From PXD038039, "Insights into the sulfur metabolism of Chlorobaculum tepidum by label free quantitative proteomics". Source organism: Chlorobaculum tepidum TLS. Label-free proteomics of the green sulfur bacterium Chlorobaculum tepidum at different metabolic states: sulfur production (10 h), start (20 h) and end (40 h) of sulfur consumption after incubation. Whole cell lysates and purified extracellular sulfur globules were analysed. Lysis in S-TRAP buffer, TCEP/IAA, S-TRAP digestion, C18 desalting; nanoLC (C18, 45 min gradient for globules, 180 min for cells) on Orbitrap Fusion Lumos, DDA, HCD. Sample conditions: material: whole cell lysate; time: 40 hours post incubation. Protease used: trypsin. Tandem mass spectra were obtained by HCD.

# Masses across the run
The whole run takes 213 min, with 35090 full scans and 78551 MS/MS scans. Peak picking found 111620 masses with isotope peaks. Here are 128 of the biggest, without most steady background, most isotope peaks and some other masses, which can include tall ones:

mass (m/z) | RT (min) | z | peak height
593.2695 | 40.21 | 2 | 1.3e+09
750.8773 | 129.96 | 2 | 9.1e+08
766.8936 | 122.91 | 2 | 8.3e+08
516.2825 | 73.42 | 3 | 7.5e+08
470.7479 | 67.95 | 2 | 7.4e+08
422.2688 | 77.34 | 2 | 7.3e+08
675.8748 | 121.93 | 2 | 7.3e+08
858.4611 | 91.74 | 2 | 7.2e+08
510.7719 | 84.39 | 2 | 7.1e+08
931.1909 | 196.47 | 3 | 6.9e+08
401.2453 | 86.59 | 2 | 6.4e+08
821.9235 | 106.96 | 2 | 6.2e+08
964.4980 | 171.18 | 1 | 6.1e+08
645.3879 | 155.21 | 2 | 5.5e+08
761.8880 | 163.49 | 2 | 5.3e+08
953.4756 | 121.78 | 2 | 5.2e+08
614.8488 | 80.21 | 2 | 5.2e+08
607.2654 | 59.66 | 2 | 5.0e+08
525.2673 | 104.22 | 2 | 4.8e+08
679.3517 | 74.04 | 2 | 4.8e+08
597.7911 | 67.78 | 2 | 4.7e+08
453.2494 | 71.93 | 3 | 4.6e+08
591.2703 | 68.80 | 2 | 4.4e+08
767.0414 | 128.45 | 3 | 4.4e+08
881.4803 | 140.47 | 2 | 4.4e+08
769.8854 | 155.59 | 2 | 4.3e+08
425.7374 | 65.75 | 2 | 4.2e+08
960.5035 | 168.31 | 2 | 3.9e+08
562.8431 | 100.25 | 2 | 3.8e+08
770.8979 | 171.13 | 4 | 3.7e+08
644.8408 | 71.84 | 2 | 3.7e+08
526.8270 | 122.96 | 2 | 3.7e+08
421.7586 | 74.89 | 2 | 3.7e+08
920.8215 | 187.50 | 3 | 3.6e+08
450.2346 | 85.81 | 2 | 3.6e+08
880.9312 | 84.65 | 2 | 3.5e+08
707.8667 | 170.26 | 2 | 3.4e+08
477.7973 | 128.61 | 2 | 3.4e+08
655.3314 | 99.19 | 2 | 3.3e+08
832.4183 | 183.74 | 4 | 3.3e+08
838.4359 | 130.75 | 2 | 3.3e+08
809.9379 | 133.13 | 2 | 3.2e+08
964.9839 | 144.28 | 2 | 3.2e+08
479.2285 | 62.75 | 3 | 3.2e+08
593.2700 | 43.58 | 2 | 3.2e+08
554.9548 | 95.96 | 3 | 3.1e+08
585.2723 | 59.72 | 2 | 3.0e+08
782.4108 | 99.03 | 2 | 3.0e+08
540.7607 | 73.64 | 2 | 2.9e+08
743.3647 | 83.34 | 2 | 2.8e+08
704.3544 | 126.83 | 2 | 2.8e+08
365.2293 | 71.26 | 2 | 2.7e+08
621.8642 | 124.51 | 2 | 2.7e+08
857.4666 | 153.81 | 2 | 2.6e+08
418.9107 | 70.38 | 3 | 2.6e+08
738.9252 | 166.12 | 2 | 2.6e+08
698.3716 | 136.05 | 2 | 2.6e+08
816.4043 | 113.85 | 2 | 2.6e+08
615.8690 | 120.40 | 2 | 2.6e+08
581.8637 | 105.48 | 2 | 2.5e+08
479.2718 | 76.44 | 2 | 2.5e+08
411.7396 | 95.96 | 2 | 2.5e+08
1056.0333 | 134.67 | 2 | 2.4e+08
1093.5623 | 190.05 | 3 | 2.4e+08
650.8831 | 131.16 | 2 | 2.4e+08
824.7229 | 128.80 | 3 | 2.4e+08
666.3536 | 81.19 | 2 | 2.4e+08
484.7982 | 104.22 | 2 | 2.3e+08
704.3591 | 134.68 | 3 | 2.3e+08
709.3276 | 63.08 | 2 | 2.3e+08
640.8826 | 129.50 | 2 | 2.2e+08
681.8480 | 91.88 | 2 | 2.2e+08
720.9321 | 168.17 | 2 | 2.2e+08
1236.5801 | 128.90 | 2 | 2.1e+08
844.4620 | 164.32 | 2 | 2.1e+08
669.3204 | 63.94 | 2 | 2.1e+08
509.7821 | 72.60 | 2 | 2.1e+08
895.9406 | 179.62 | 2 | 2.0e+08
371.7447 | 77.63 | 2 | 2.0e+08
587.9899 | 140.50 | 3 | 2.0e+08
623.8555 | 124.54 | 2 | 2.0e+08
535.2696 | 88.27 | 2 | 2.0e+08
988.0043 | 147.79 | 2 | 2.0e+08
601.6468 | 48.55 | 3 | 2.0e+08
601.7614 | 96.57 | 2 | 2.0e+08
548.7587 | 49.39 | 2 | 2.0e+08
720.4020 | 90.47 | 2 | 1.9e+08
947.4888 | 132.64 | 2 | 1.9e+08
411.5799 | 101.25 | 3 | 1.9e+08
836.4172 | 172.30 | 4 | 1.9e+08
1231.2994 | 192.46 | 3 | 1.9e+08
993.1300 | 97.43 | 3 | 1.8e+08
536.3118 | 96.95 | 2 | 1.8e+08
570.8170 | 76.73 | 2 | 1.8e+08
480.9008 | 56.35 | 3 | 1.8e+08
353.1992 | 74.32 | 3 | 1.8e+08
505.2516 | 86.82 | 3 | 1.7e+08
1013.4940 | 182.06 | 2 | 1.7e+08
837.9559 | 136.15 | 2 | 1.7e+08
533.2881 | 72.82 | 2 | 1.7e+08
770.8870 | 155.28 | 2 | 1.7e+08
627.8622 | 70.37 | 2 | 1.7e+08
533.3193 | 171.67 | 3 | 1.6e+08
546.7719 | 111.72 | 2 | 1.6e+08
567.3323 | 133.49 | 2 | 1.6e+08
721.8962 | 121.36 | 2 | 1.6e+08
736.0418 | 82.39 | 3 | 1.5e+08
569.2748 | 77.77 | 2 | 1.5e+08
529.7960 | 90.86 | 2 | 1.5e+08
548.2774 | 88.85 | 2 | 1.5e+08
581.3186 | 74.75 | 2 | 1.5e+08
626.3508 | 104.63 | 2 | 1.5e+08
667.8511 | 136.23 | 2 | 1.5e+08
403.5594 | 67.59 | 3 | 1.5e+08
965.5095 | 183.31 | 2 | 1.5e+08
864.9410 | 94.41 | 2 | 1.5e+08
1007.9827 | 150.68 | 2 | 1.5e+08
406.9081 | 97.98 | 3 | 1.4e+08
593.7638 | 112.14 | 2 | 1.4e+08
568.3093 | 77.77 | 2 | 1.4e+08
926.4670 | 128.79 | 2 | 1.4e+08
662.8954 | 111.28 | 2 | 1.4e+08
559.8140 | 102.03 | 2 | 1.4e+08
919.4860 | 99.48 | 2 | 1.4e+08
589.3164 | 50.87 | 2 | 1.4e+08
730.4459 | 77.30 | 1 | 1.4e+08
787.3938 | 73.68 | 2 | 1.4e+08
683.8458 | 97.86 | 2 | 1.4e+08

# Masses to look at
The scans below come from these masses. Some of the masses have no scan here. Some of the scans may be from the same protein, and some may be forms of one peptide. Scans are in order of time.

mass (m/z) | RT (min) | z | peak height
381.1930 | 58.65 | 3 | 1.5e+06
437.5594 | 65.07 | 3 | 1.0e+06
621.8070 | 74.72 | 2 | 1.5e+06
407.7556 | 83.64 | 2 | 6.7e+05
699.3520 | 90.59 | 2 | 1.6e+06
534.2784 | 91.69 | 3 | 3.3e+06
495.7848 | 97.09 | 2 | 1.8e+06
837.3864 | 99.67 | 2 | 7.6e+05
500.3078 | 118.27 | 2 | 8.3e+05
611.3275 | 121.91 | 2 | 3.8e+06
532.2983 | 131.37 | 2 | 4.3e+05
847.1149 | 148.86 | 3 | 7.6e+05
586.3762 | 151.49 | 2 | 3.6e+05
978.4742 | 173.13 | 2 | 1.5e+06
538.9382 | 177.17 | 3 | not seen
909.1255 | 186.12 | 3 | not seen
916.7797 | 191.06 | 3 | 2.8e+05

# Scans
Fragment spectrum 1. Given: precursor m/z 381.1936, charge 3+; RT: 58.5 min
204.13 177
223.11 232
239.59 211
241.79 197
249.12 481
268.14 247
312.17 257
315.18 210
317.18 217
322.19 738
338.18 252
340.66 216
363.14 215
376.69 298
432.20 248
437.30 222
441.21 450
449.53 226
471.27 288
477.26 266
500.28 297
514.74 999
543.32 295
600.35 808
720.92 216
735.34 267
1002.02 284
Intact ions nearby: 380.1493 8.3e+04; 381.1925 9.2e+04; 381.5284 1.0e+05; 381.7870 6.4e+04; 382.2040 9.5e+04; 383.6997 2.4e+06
Assigned peaks:
- y_4(2+), 312.17
- y_5(2+), 376.69
- y_6(2+), 441.21
- y_7(2+), 514.74
- y_3-NH3, 477.26
- y_5-NH3, 735.34
- y_6-H2O(2+), 432.20
What it could be:
- IFEEEYRR: 0.90
Protein: Type III restriction system endonuclease (res, Q8KDY3)

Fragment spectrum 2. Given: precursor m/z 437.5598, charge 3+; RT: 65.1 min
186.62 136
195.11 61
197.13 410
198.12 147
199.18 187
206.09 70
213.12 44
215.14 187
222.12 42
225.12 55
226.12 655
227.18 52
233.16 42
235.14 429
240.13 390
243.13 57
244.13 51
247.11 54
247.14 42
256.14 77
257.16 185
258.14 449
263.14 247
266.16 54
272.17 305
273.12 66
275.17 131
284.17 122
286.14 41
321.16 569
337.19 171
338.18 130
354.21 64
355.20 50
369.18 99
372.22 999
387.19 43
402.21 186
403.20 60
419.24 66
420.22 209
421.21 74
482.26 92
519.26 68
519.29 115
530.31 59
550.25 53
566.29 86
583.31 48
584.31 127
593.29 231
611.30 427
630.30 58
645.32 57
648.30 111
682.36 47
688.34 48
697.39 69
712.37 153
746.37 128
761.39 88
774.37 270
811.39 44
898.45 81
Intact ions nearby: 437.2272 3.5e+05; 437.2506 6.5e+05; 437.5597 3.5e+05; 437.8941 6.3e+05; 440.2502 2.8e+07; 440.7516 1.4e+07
Assigned peaks:
- y_2, 275.17
- y_3, 372.22
- y_3(2+), 186.62
- y_4, 519.29
- y_5, 682.36
- y_6, 811.39
- b_2, 243.13
- y_2-H2O, 257.16
- y_2-NH3, 258.14
- y_3-H2O, 354.21
- y_3-NH3, 355.20
- b_2-H2O, 225.12
- b_4-H2O, 482.26
- b_5-H2O, 611.30
- b_6-H2O, 774.37
- a_2, 215.14
- internal-EKE-H2O, 369.18
- internal-EKE, 387.19
- internal-KEY-H2O, 403.20
- internal-KEY, 421.21
- internal-EKEY, 550.25
What it could be:
- EIEKEYFPQK: 0.99
Protein: Uncharacterized N-acetyltransferase CT2212 (CT2212, P59599)

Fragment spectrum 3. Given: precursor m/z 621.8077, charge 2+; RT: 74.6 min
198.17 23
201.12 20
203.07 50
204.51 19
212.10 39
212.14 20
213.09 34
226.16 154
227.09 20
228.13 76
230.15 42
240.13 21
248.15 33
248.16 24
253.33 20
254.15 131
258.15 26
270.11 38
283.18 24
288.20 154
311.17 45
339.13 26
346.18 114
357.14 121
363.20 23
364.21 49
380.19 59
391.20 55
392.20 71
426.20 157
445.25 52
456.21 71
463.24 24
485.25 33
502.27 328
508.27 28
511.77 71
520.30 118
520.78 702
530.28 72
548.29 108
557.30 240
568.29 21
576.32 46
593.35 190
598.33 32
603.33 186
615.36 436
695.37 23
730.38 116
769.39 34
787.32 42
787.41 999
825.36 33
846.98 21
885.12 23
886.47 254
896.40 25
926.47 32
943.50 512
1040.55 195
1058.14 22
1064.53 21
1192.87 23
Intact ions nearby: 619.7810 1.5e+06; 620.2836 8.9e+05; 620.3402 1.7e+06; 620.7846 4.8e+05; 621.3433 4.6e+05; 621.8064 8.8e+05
Assigned peaks:
- y_3, 346.18
- y_4, 445.25
- y_5, 502.27
- y_6, 615.36
- y_7, 730.38
- y_8, 787.41
- y_9, 886.47
- y_10, 943.50
- y_11, 1040.55
- y_11(2+), 520.78
- b_2, 203.07
- b_4, 357.14
- b_5, 456.21
- y_5-NH3, 485.25
- y_6-NH3, 598.33
- y_8-H2O, 769.39
- y_10-NH3, 926.47
- y_10-H2O(2+), 463.24
- y_11-H2O(2+), 511.77
- b_4-H2O, 339.13
- internal-DP, 213.09
- internal-PGV, 254.15
- internal-DPG, 270.11
- internal-PGVG, 311.17
- internal-PGVGD, 426.20
What it could be:
- SDPGVGDLGVGNR: 0.99
Protein: Type III restriction system endonuclease (res, Q8KDY3)

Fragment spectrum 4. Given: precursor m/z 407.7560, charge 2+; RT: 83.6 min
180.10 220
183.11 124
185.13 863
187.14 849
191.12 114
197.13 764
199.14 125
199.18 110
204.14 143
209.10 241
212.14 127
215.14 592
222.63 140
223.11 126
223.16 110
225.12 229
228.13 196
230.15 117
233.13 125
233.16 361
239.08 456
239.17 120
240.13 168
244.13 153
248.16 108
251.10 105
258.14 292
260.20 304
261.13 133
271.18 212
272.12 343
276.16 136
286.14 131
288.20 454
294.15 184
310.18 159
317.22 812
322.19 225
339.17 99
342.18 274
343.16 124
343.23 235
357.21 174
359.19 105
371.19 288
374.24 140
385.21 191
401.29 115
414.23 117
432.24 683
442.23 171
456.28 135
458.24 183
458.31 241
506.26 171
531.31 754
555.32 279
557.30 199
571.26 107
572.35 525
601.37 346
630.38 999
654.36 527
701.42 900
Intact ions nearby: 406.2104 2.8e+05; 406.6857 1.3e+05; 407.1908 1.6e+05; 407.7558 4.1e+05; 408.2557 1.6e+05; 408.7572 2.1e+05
Assigned peaks:
- y_2, 260.20
- y_3, 317.22
- y_4, 432.24
- y_5, 531.31
- y_6, 630.38
- y_7, 701.42
- b_2, 185.13
- y_4-H2O, 414.23
- internal-VDG, 272.12
- internal-DGI, 286.14
- internal-VVDG, 371.19
- internal-AVVD, 385.21
What it could be:
- LAVVDGIK: 0.99
Protein: Type III restriction system endonuclease (res, Q8KDY3)

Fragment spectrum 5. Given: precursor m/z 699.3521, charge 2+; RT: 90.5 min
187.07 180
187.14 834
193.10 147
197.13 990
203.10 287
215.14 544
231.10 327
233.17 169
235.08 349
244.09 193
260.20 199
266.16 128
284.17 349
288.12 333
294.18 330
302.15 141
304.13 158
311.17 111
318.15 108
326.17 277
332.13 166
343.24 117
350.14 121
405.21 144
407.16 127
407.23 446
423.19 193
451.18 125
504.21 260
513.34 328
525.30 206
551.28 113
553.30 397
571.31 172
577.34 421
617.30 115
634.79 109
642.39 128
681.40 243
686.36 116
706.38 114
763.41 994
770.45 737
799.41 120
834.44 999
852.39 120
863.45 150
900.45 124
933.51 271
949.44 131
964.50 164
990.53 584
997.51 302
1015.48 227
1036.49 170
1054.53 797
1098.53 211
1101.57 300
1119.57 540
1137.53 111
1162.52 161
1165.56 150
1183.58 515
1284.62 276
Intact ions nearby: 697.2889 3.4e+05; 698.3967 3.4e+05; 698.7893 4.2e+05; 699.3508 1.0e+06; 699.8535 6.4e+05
Assigned peaks:
- y_2, 260.20
- y_3, 407.23
- y_5, 577.34
- y_6, 706.38
- y_7, 763.41
- y_8, 834.44
- y_9, 997.51
- y_10, 1054.53
- y_11, 1183.58
- y_12, 1284.62
- b_2, 215.14
- y_3-CH4SO, 343.24
- y_5-CH4SO, 513.34
- y_6-CH4SO, 642.39
- y_8-CH4SO, 770.45
- y_9-CH4SO, 933.51
- y_10-CH4SO, 990.53
- y_11-CH4SO, 1119.57
- y_11-H2O, 1165.56
- b_2-H2O, 197.13
- b_3-H2O, 326.17
- b_6-H2O, 617.30
- a_2, 187.14
- internal-EG, 187.07
- internal-TE-CO, 203.10
- internal-TE, 231.10
- internal-GEG, 244.09
- internal-TEG, 288.12
- internal-GIM(+15.99), 318.15
- internal-EGY-H2O, 332.13
- internal-EGY, 350.14
- internal-TEGY, 451.18
What it could be:
- ITEGYAGEGIM(+15.99)LK: 0.99
Protein: Uncharacterized N-acetyltransferase CT2212 (CT2212, P59599)
Likely co-fragmented peptide: SM(+15.99)M(+15.99)DTVYNEFK, 2+, precursor 698.79. Ions: b_2 235.08, y_2 294.18, y_6 799.41, y_7 900.45, y_8 1015.48, y_9 1162.52

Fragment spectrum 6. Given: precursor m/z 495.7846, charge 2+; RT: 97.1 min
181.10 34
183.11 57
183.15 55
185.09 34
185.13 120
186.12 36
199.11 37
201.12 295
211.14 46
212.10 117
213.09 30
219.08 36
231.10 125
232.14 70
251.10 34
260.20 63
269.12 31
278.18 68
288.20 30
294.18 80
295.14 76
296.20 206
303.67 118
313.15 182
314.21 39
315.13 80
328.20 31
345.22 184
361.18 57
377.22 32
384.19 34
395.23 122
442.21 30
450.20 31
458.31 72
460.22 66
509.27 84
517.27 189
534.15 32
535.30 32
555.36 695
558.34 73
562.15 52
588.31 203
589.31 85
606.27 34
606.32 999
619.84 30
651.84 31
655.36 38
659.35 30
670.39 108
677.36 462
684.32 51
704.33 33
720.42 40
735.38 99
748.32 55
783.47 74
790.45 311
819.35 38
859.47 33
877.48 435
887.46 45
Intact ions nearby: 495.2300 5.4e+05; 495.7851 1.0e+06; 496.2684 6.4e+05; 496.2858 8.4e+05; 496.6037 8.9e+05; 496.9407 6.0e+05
Assigned peaks:
- y_2, 294.18
- y_3, 395.23
- y_4, 509.27
- y_5, 606.32
- y_5(2+), 303.67
- y_6, 677.36
- y_7, 790.45
- y_8, 877.48
- b_2, 201.12
- b_3, 314.21
- y_3-H2O, 377.22
- y_5-H2O, 588.31
- y_6-H2O, 659.35
- y_8-H2O, 859.47
- b_2-H2O, 183.11
- b_3-H2O, 296.20
- internal-PN, 212.10
- internal-PNT-H2O, 295.14
- internal-PNT, 313.15
- internal-APNT, 384.19
- internal-PNTF, 460.22
What it could be:
- LSLAPNTFK: 0.99
Protein: Membrane protein, putative (CT1549, Q8KC76)
Likely co-fragmented peptide: LAM(+15.99)EDKLDPIIGR, 3+, precursor 496.27. Ions: b_2 185.13, y_2 232.14, y_3 345.22, y_4 458.31, y_5 555.36, y_6 670.39, b_6 704.33, y_7 783.47

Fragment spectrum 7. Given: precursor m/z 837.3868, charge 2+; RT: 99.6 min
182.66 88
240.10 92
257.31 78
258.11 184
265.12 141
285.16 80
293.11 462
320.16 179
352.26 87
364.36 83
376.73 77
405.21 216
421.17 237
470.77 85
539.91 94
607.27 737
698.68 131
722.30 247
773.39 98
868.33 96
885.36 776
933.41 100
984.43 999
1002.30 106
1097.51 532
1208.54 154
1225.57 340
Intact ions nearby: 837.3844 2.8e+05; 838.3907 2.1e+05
Assigned peaks:
- y_3, 405.21
- y_5, 607.27
- y_6, 722.30
- y_7, 885.36
- y_8, 984.43
- y_9, 1097.51
- y_10, 1225.57
- b_3, 320.16
- y_7-NH3, 868.33
- y_10-NH3, 1208.54
- internal-EQ-H2O, 240.10
- internal-EQ, 258.11
- internal-YE-CO, 265.12
- internal-YE, 293.11
- internal-YEQ, 421.17
What it could be:
- GVYEQIVYDSDTER: 0.99
Protein: Type III restriction system endonuclease (res, Q8KDY3)

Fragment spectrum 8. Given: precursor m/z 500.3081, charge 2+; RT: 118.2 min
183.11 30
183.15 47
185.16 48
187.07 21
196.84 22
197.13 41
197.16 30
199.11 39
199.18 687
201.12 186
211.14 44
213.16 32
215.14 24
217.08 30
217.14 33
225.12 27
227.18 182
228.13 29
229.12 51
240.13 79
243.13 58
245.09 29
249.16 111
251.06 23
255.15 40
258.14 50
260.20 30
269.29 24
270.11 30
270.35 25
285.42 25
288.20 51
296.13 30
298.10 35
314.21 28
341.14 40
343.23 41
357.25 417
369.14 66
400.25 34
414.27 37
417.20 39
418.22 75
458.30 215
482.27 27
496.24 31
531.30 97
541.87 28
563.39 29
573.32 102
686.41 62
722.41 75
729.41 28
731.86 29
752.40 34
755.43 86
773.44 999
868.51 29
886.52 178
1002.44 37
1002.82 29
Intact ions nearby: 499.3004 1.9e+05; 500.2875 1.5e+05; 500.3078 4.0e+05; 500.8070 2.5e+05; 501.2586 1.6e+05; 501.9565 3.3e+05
Assigned peaks:
- y_2, 260.20
- y_3, 357.25
- y_4, 458.30
- y_5, 573.32
- y_6, 686.41
- y_7, 773.44
- y_8, 886.52
- b_2, 227.18
- b_3, 314.21
- y_7-H2O, 755.43
- y_8-H2O, 868.51
- b_7-H2O, 722.41
- a_2, 199.18
- internal-LS-H2O, 183.11
- internal-PL-CO, 183.15
- internal-TP, 199.11
- internal-LS, 201.12
- internal-PL, 211.14
- internal-DT, 217.08
- internal-LD, 229.12
- internal-SLDT, 417.20
What it could be:
- LLSLDTPLK: 0.99
Protein: Type III restriction system endonuclease (res, Q8KDY3)

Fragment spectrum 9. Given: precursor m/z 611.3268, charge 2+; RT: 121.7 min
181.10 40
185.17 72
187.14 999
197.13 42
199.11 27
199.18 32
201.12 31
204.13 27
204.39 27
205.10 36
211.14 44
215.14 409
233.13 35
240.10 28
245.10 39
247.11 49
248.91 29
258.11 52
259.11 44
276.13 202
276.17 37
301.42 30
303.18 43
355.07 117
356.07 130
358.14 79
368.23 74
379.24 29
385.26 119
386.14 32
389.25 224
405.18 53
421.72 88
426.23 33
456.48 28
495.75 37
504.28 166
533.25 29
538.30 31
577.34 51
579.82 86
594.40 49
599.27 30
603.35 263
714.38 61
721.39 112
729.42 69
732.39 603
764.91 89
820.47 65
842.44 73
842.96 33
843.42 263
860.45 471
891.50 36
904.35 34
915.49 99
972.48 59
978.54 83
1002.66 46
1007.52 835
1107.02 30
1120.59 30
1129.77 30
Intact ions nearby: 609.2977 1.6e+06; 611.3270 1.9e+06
Assigned peaks:
- y_2, 276.17
- y_3, 389.25
- y_4, 504.28
- y_5, 603.35
- y_6, 732.39
- y_7, 860.45
- y_8, 1007.52
- y_9, 1120.59
- b_2, 215.14
- y_6-H2O, 714.38
- y_7-H2O, 842.44
- y_7-NH3, 843.42
- y_7-H2O(2+), 421.72
- y_8-NH3(2+), 495.75
- b_2-H2O, 197.13
- a_2, 187.14
- internal-QE-H2O, 240.10
- internal-QE, 258.11
- internal-FQ, 276.13
- internal-FQE, 405.18
What it could be:
- TLFQEVDLTR: 0.99
Protein: Type III restriction system endonuclease (res, Q8KDY3)

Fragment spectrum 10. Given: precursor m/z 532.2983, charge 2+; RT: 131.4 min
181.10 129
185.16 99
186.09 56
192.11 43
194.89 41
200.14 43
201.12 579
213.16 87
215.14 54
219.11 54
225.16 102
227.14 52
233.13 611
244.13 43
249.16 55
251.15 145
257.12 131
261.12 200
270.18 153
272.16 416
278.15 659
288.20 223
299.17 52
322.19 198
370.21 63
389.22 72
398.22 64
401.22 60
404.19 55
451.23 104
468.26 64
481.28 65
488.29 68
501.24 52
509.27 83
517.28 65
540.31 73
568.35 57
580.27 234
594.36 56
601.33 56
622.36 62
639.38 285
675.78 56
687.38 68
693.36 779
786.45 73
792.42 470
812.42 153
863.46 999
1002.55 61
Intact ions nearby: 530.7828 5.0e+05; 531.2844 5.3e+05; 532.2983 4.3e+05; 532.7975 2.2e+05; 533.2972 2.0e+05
Assigned peaks:
- y_2, 322.19
- y_3, 451.23
- y_4, 580.27
- y_5, 693.36
- y_6, 792.42
- y_7, 863.46
- b_2, 201.12
- b_3, 272.16
- internal-VL-CO, 185.16
- internal-VL, 213.16
What it could be:
- SLAVLEEFR: 0.90
Protein: Uncharacterized N-acetyltransferase CT2212 (CT2212, P59599)

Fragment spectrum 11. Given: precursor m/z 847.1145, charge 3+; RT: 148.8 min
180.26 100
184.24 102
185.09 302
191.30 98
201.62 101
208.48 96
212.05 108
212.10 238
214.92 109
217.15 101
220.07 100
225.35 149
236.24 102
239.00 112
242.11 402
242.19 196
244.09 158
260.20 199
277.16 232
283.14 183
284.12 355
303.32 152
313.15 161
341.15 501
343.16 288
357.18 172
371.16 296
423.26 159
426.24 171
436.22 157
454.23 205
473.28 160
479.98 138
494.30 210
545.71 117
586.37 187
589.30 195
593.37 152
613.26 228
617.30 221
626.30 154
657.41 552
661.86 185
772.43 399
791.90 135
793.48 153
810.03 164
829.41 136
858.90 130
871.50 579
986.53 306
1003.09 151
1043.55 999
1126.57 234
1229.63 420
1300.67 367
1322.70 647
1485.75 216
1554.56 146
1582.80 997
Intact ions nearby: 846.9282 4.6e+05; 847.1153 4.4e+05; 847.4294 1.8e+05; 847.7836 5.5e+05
Assigned peaks:
- y_4, 473.28
- y_5, 586.37
- y_6, 657.41
- y_7, 772.43
- y_8, 871.50
- y_9, 986.53
- y_10, 1043.55
- y_11, 1229.63
- y_12, 1300.67
- y_14, 1485.75
- y_15, 1582.80
- y_15(2+), 791.90
- internal-PGG, 212.10
- internal-GGE, 244.09
- internal-PGQ, 283.14
- internal-PGGE, 341.15
- internal-GGEL, 357.18
- internal-PGGEL, 454.23
- internal-PGGELY, 617.30
What it could be:
- VPGGELYLKPGQAWGDVDALAVQR: 0.90
Protein: Type III restriction system endonuclease (res, Q8KDY3)

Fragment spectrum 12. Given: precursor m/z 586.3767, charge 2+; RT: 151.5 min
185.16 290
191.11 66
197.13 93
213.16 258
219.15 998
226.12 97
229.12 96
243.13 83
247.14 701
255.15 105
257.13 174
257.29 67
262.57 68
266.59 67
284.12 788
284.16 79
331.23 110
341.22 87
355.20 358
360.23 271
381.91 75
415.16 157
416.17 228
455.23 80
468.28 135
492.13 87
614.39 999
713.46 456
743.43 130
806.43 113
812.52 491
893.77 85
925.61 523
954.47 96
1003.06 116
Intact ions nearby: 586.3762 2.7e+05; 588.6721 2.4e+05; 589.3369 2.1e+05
Assigned peaks:
- y_3, 331.23
- y_6, 614.39
- y_7, 713.46
- y_8, 812.52
- y_9, 925.61
- b_2, 247.14
- b_3, 360.23
- a_2, 219.15
- internal-VI-CO, 185.16
- internal-VP, 197.13
- internal-VI, 213.16
- internal-VPS, 284.16
- internal-PSVA, 355.20
- internal-PSVAI, 468.28
What it could be:
- FVIVVPSVAIK: 0.99
Protein: Type III restriction system endonuclease (res, Q8KDY3)

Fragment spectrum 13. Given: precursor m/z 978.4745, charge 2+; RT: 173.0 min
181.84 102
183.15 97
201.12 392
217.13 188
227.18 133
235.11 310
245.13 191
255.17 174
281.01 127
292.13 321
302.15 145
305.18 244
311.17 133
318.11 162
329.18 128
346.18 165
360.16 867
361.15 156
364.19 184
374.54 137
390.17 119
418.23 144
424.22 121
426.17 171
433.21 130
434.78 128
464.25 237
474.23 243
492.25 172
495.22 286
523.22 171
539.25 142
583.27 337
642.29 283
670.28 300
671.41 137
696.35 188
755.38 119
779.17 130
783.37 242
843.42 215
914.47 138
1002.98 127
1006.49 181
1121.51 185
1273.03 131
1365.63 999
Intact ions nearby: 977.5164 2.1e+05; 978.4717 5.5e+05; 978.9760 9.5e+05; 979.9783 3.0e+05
Assigned peaks:
- y_3, 305.18
- y_5, 583.27
- y_6, 696.35
- y_7, 843.42
- y_8, 1006.49
- y_9, 1121.51
- y_11, 1365.63
- b_2, 201.12
- b_3, 364.19
- b_5, 492.25
- b_3-H2O, 346.18
- b_5-H2O, 474.23
- a_5, 464.25
- internal-YAG, 292.13
- internal-PFD, 360.16
- internal-YFL, 424.22
- internal-FDY, 426.17
- internal-PFDY, 523.22
- internal-DYFL, 539.25
- internal-PFDYF, 670.28
- internal-PFDYFL, 783.37
What it could be:
- SLYAGVPFDYFLYDSAK: 0.99
Protein: Type III restriction system endonuclease (res, Q8KDY3)

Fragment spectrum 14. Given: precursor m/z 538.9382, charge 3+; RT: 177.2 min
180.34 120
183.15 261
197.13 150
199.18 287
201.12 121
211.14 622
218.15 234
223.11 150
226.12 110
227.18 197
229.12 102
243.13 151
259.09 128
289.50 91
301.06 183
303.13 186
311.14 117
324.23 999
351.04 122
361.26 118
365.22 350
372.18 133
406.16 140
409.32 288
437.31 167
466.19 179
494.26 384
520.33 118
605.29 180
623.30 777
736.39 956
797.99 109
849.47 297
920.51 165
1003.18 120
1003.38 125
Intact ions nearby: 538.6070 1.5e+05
Assigned peaks: no assignments
What it could be: no confident match
Part of the spectrum fits: YSSGAVEALIEEFAK, 3+, precursor 538.61. Ions: y_2 218.15, y_3 365.22, b_5 466.19, y_4 494.26, y_5 623.30, y_6 736.39, y_7 849.47, y_8 920.51

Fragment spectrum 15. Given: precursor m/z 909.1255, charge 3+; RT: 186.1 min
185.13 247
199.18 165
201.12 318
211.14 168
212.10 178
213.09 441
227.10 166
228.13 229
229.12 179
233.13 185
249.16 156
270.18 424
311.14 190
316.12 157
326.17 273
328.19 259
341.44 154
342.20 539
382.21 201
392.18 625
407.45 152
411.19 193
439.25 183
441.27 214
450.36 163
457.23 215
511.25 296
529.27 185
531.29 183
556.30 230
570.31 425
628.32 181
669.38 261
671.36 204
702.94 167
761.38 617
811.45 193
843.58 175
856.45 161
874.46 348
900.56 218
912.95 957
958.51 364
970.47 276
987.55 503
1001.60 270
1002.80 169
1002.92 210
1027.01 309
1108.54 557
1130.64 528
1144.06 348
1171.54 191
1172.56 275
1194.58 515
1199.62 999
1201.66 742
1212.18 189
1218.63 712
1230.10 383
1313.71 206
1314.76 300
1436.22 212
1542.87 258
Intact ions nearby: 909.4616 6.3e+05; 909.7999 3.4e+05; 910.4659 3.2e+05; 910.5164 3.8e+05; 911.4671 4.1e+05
Assigned peaks:
- y_4, 531.29
- y_6, 761.38
- y_7, 874.46
- y_8, 987.55
- y_10, 1199.62
- b_6, 529.27
- b_7, 628.32
- b_9, 856.45
- b_12, 1171.54
- b_4-H2O, 311.14
- b_6-H2O, 511.25
What it could be:
- EGAATVVIDEADIELPDLLTELQDR: 0.90
Protein: Type III restriction system endonuclease (res, Q8KDY3)
Likely co-fragmented peptide: IYDLLAETTVAVLLER, 2+, precursor 910.01. Ions: b_3 392.18, y_8 900.56, y_9 1001.60, y_10 1130.64, y_12 1314.76, y_14 1542.87

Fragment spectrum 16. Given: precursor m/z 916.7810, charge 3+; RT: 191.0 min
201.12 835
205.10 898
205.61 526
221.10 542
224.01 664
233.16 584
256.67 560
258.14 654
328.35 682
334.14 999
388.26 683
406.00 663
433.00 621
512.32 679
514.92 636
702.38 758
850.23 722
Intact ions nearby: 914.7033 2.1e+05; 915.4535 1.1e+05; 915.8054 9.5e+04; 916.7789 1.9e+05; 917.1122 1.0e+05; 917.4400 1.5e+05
Assigned peaks:
- y_3, 388.26
- y_6, 702.38
- b_2, 205.10
- b_3, 334.14
- y_2-NH3, 258.14
What it could be:
- GFEVNTLTVVAMESYEQFAENLQK via the M+1 peak: 0.60
Protein: Type III restriction system endonuclease (res, Q8KDY3), if the peptide is right

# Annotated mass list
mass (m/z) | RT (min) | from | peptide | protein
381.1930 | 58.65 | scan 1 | IFEEEYRR | res
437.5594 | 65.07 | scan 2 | EIEKEYFPQK | CT2212
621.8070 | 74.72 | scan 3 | SDPGVGDLGVGNR | res
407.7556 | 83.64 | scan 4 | LAVVDGIK | res
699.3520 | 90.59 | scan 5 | ITEGYAGEGIM(+15.99)LK | CT2212
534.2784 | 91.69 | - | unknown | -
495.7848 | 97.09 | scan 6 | LSLAPNTFK | Membrane protein, putative (Q8KC76)
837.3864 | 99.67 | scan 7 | GVYEQIVYDSDTER | res
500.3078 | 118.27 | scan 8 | LLSLDTPLK | res
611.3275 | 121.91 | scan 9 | TLFQEVDLTR | res
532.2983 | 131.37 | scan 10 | SLAVLEEFR | CT2212
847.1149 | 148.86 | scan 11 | VPGGELYLKPGQAWGDVDALAVQR | res
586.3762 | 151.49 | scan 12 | FVIVVPSVAIK | res
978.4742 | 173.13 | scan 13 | SLYAGVPFDYFLYDSAK | res
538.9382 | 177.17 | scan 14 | unknown | -
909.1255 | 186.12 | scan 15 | EGAATVVIDEADIELPDLLTELQDR | res
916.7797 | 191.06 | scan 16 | GFEVNTLTVVAMESYEQFAENLQK via the M+1 peak (uncertain) | res, if the peptide is right

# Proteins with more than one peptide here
- Scans 1, 3, 4, 7, 8, 9, 11, 12, 13 and 15: 10 peptides of Type III restriction system endonuclease (res, Q8KDY3). These scans cover residues 46-58, 120-130, 146-162, 361-384, 437-444, 453-462, 508-516, 770-794, 836-843 and 876-889 of its 991 residues. Scan 16 may belong here too.
- Scans 2, 5 and 10: 3 peptides of Uncharacterized N-acetyltransferase CT2212 (CT2212, P59599). These scans cover residues 22-34, 74-82 and 123-132 of its 155 residues.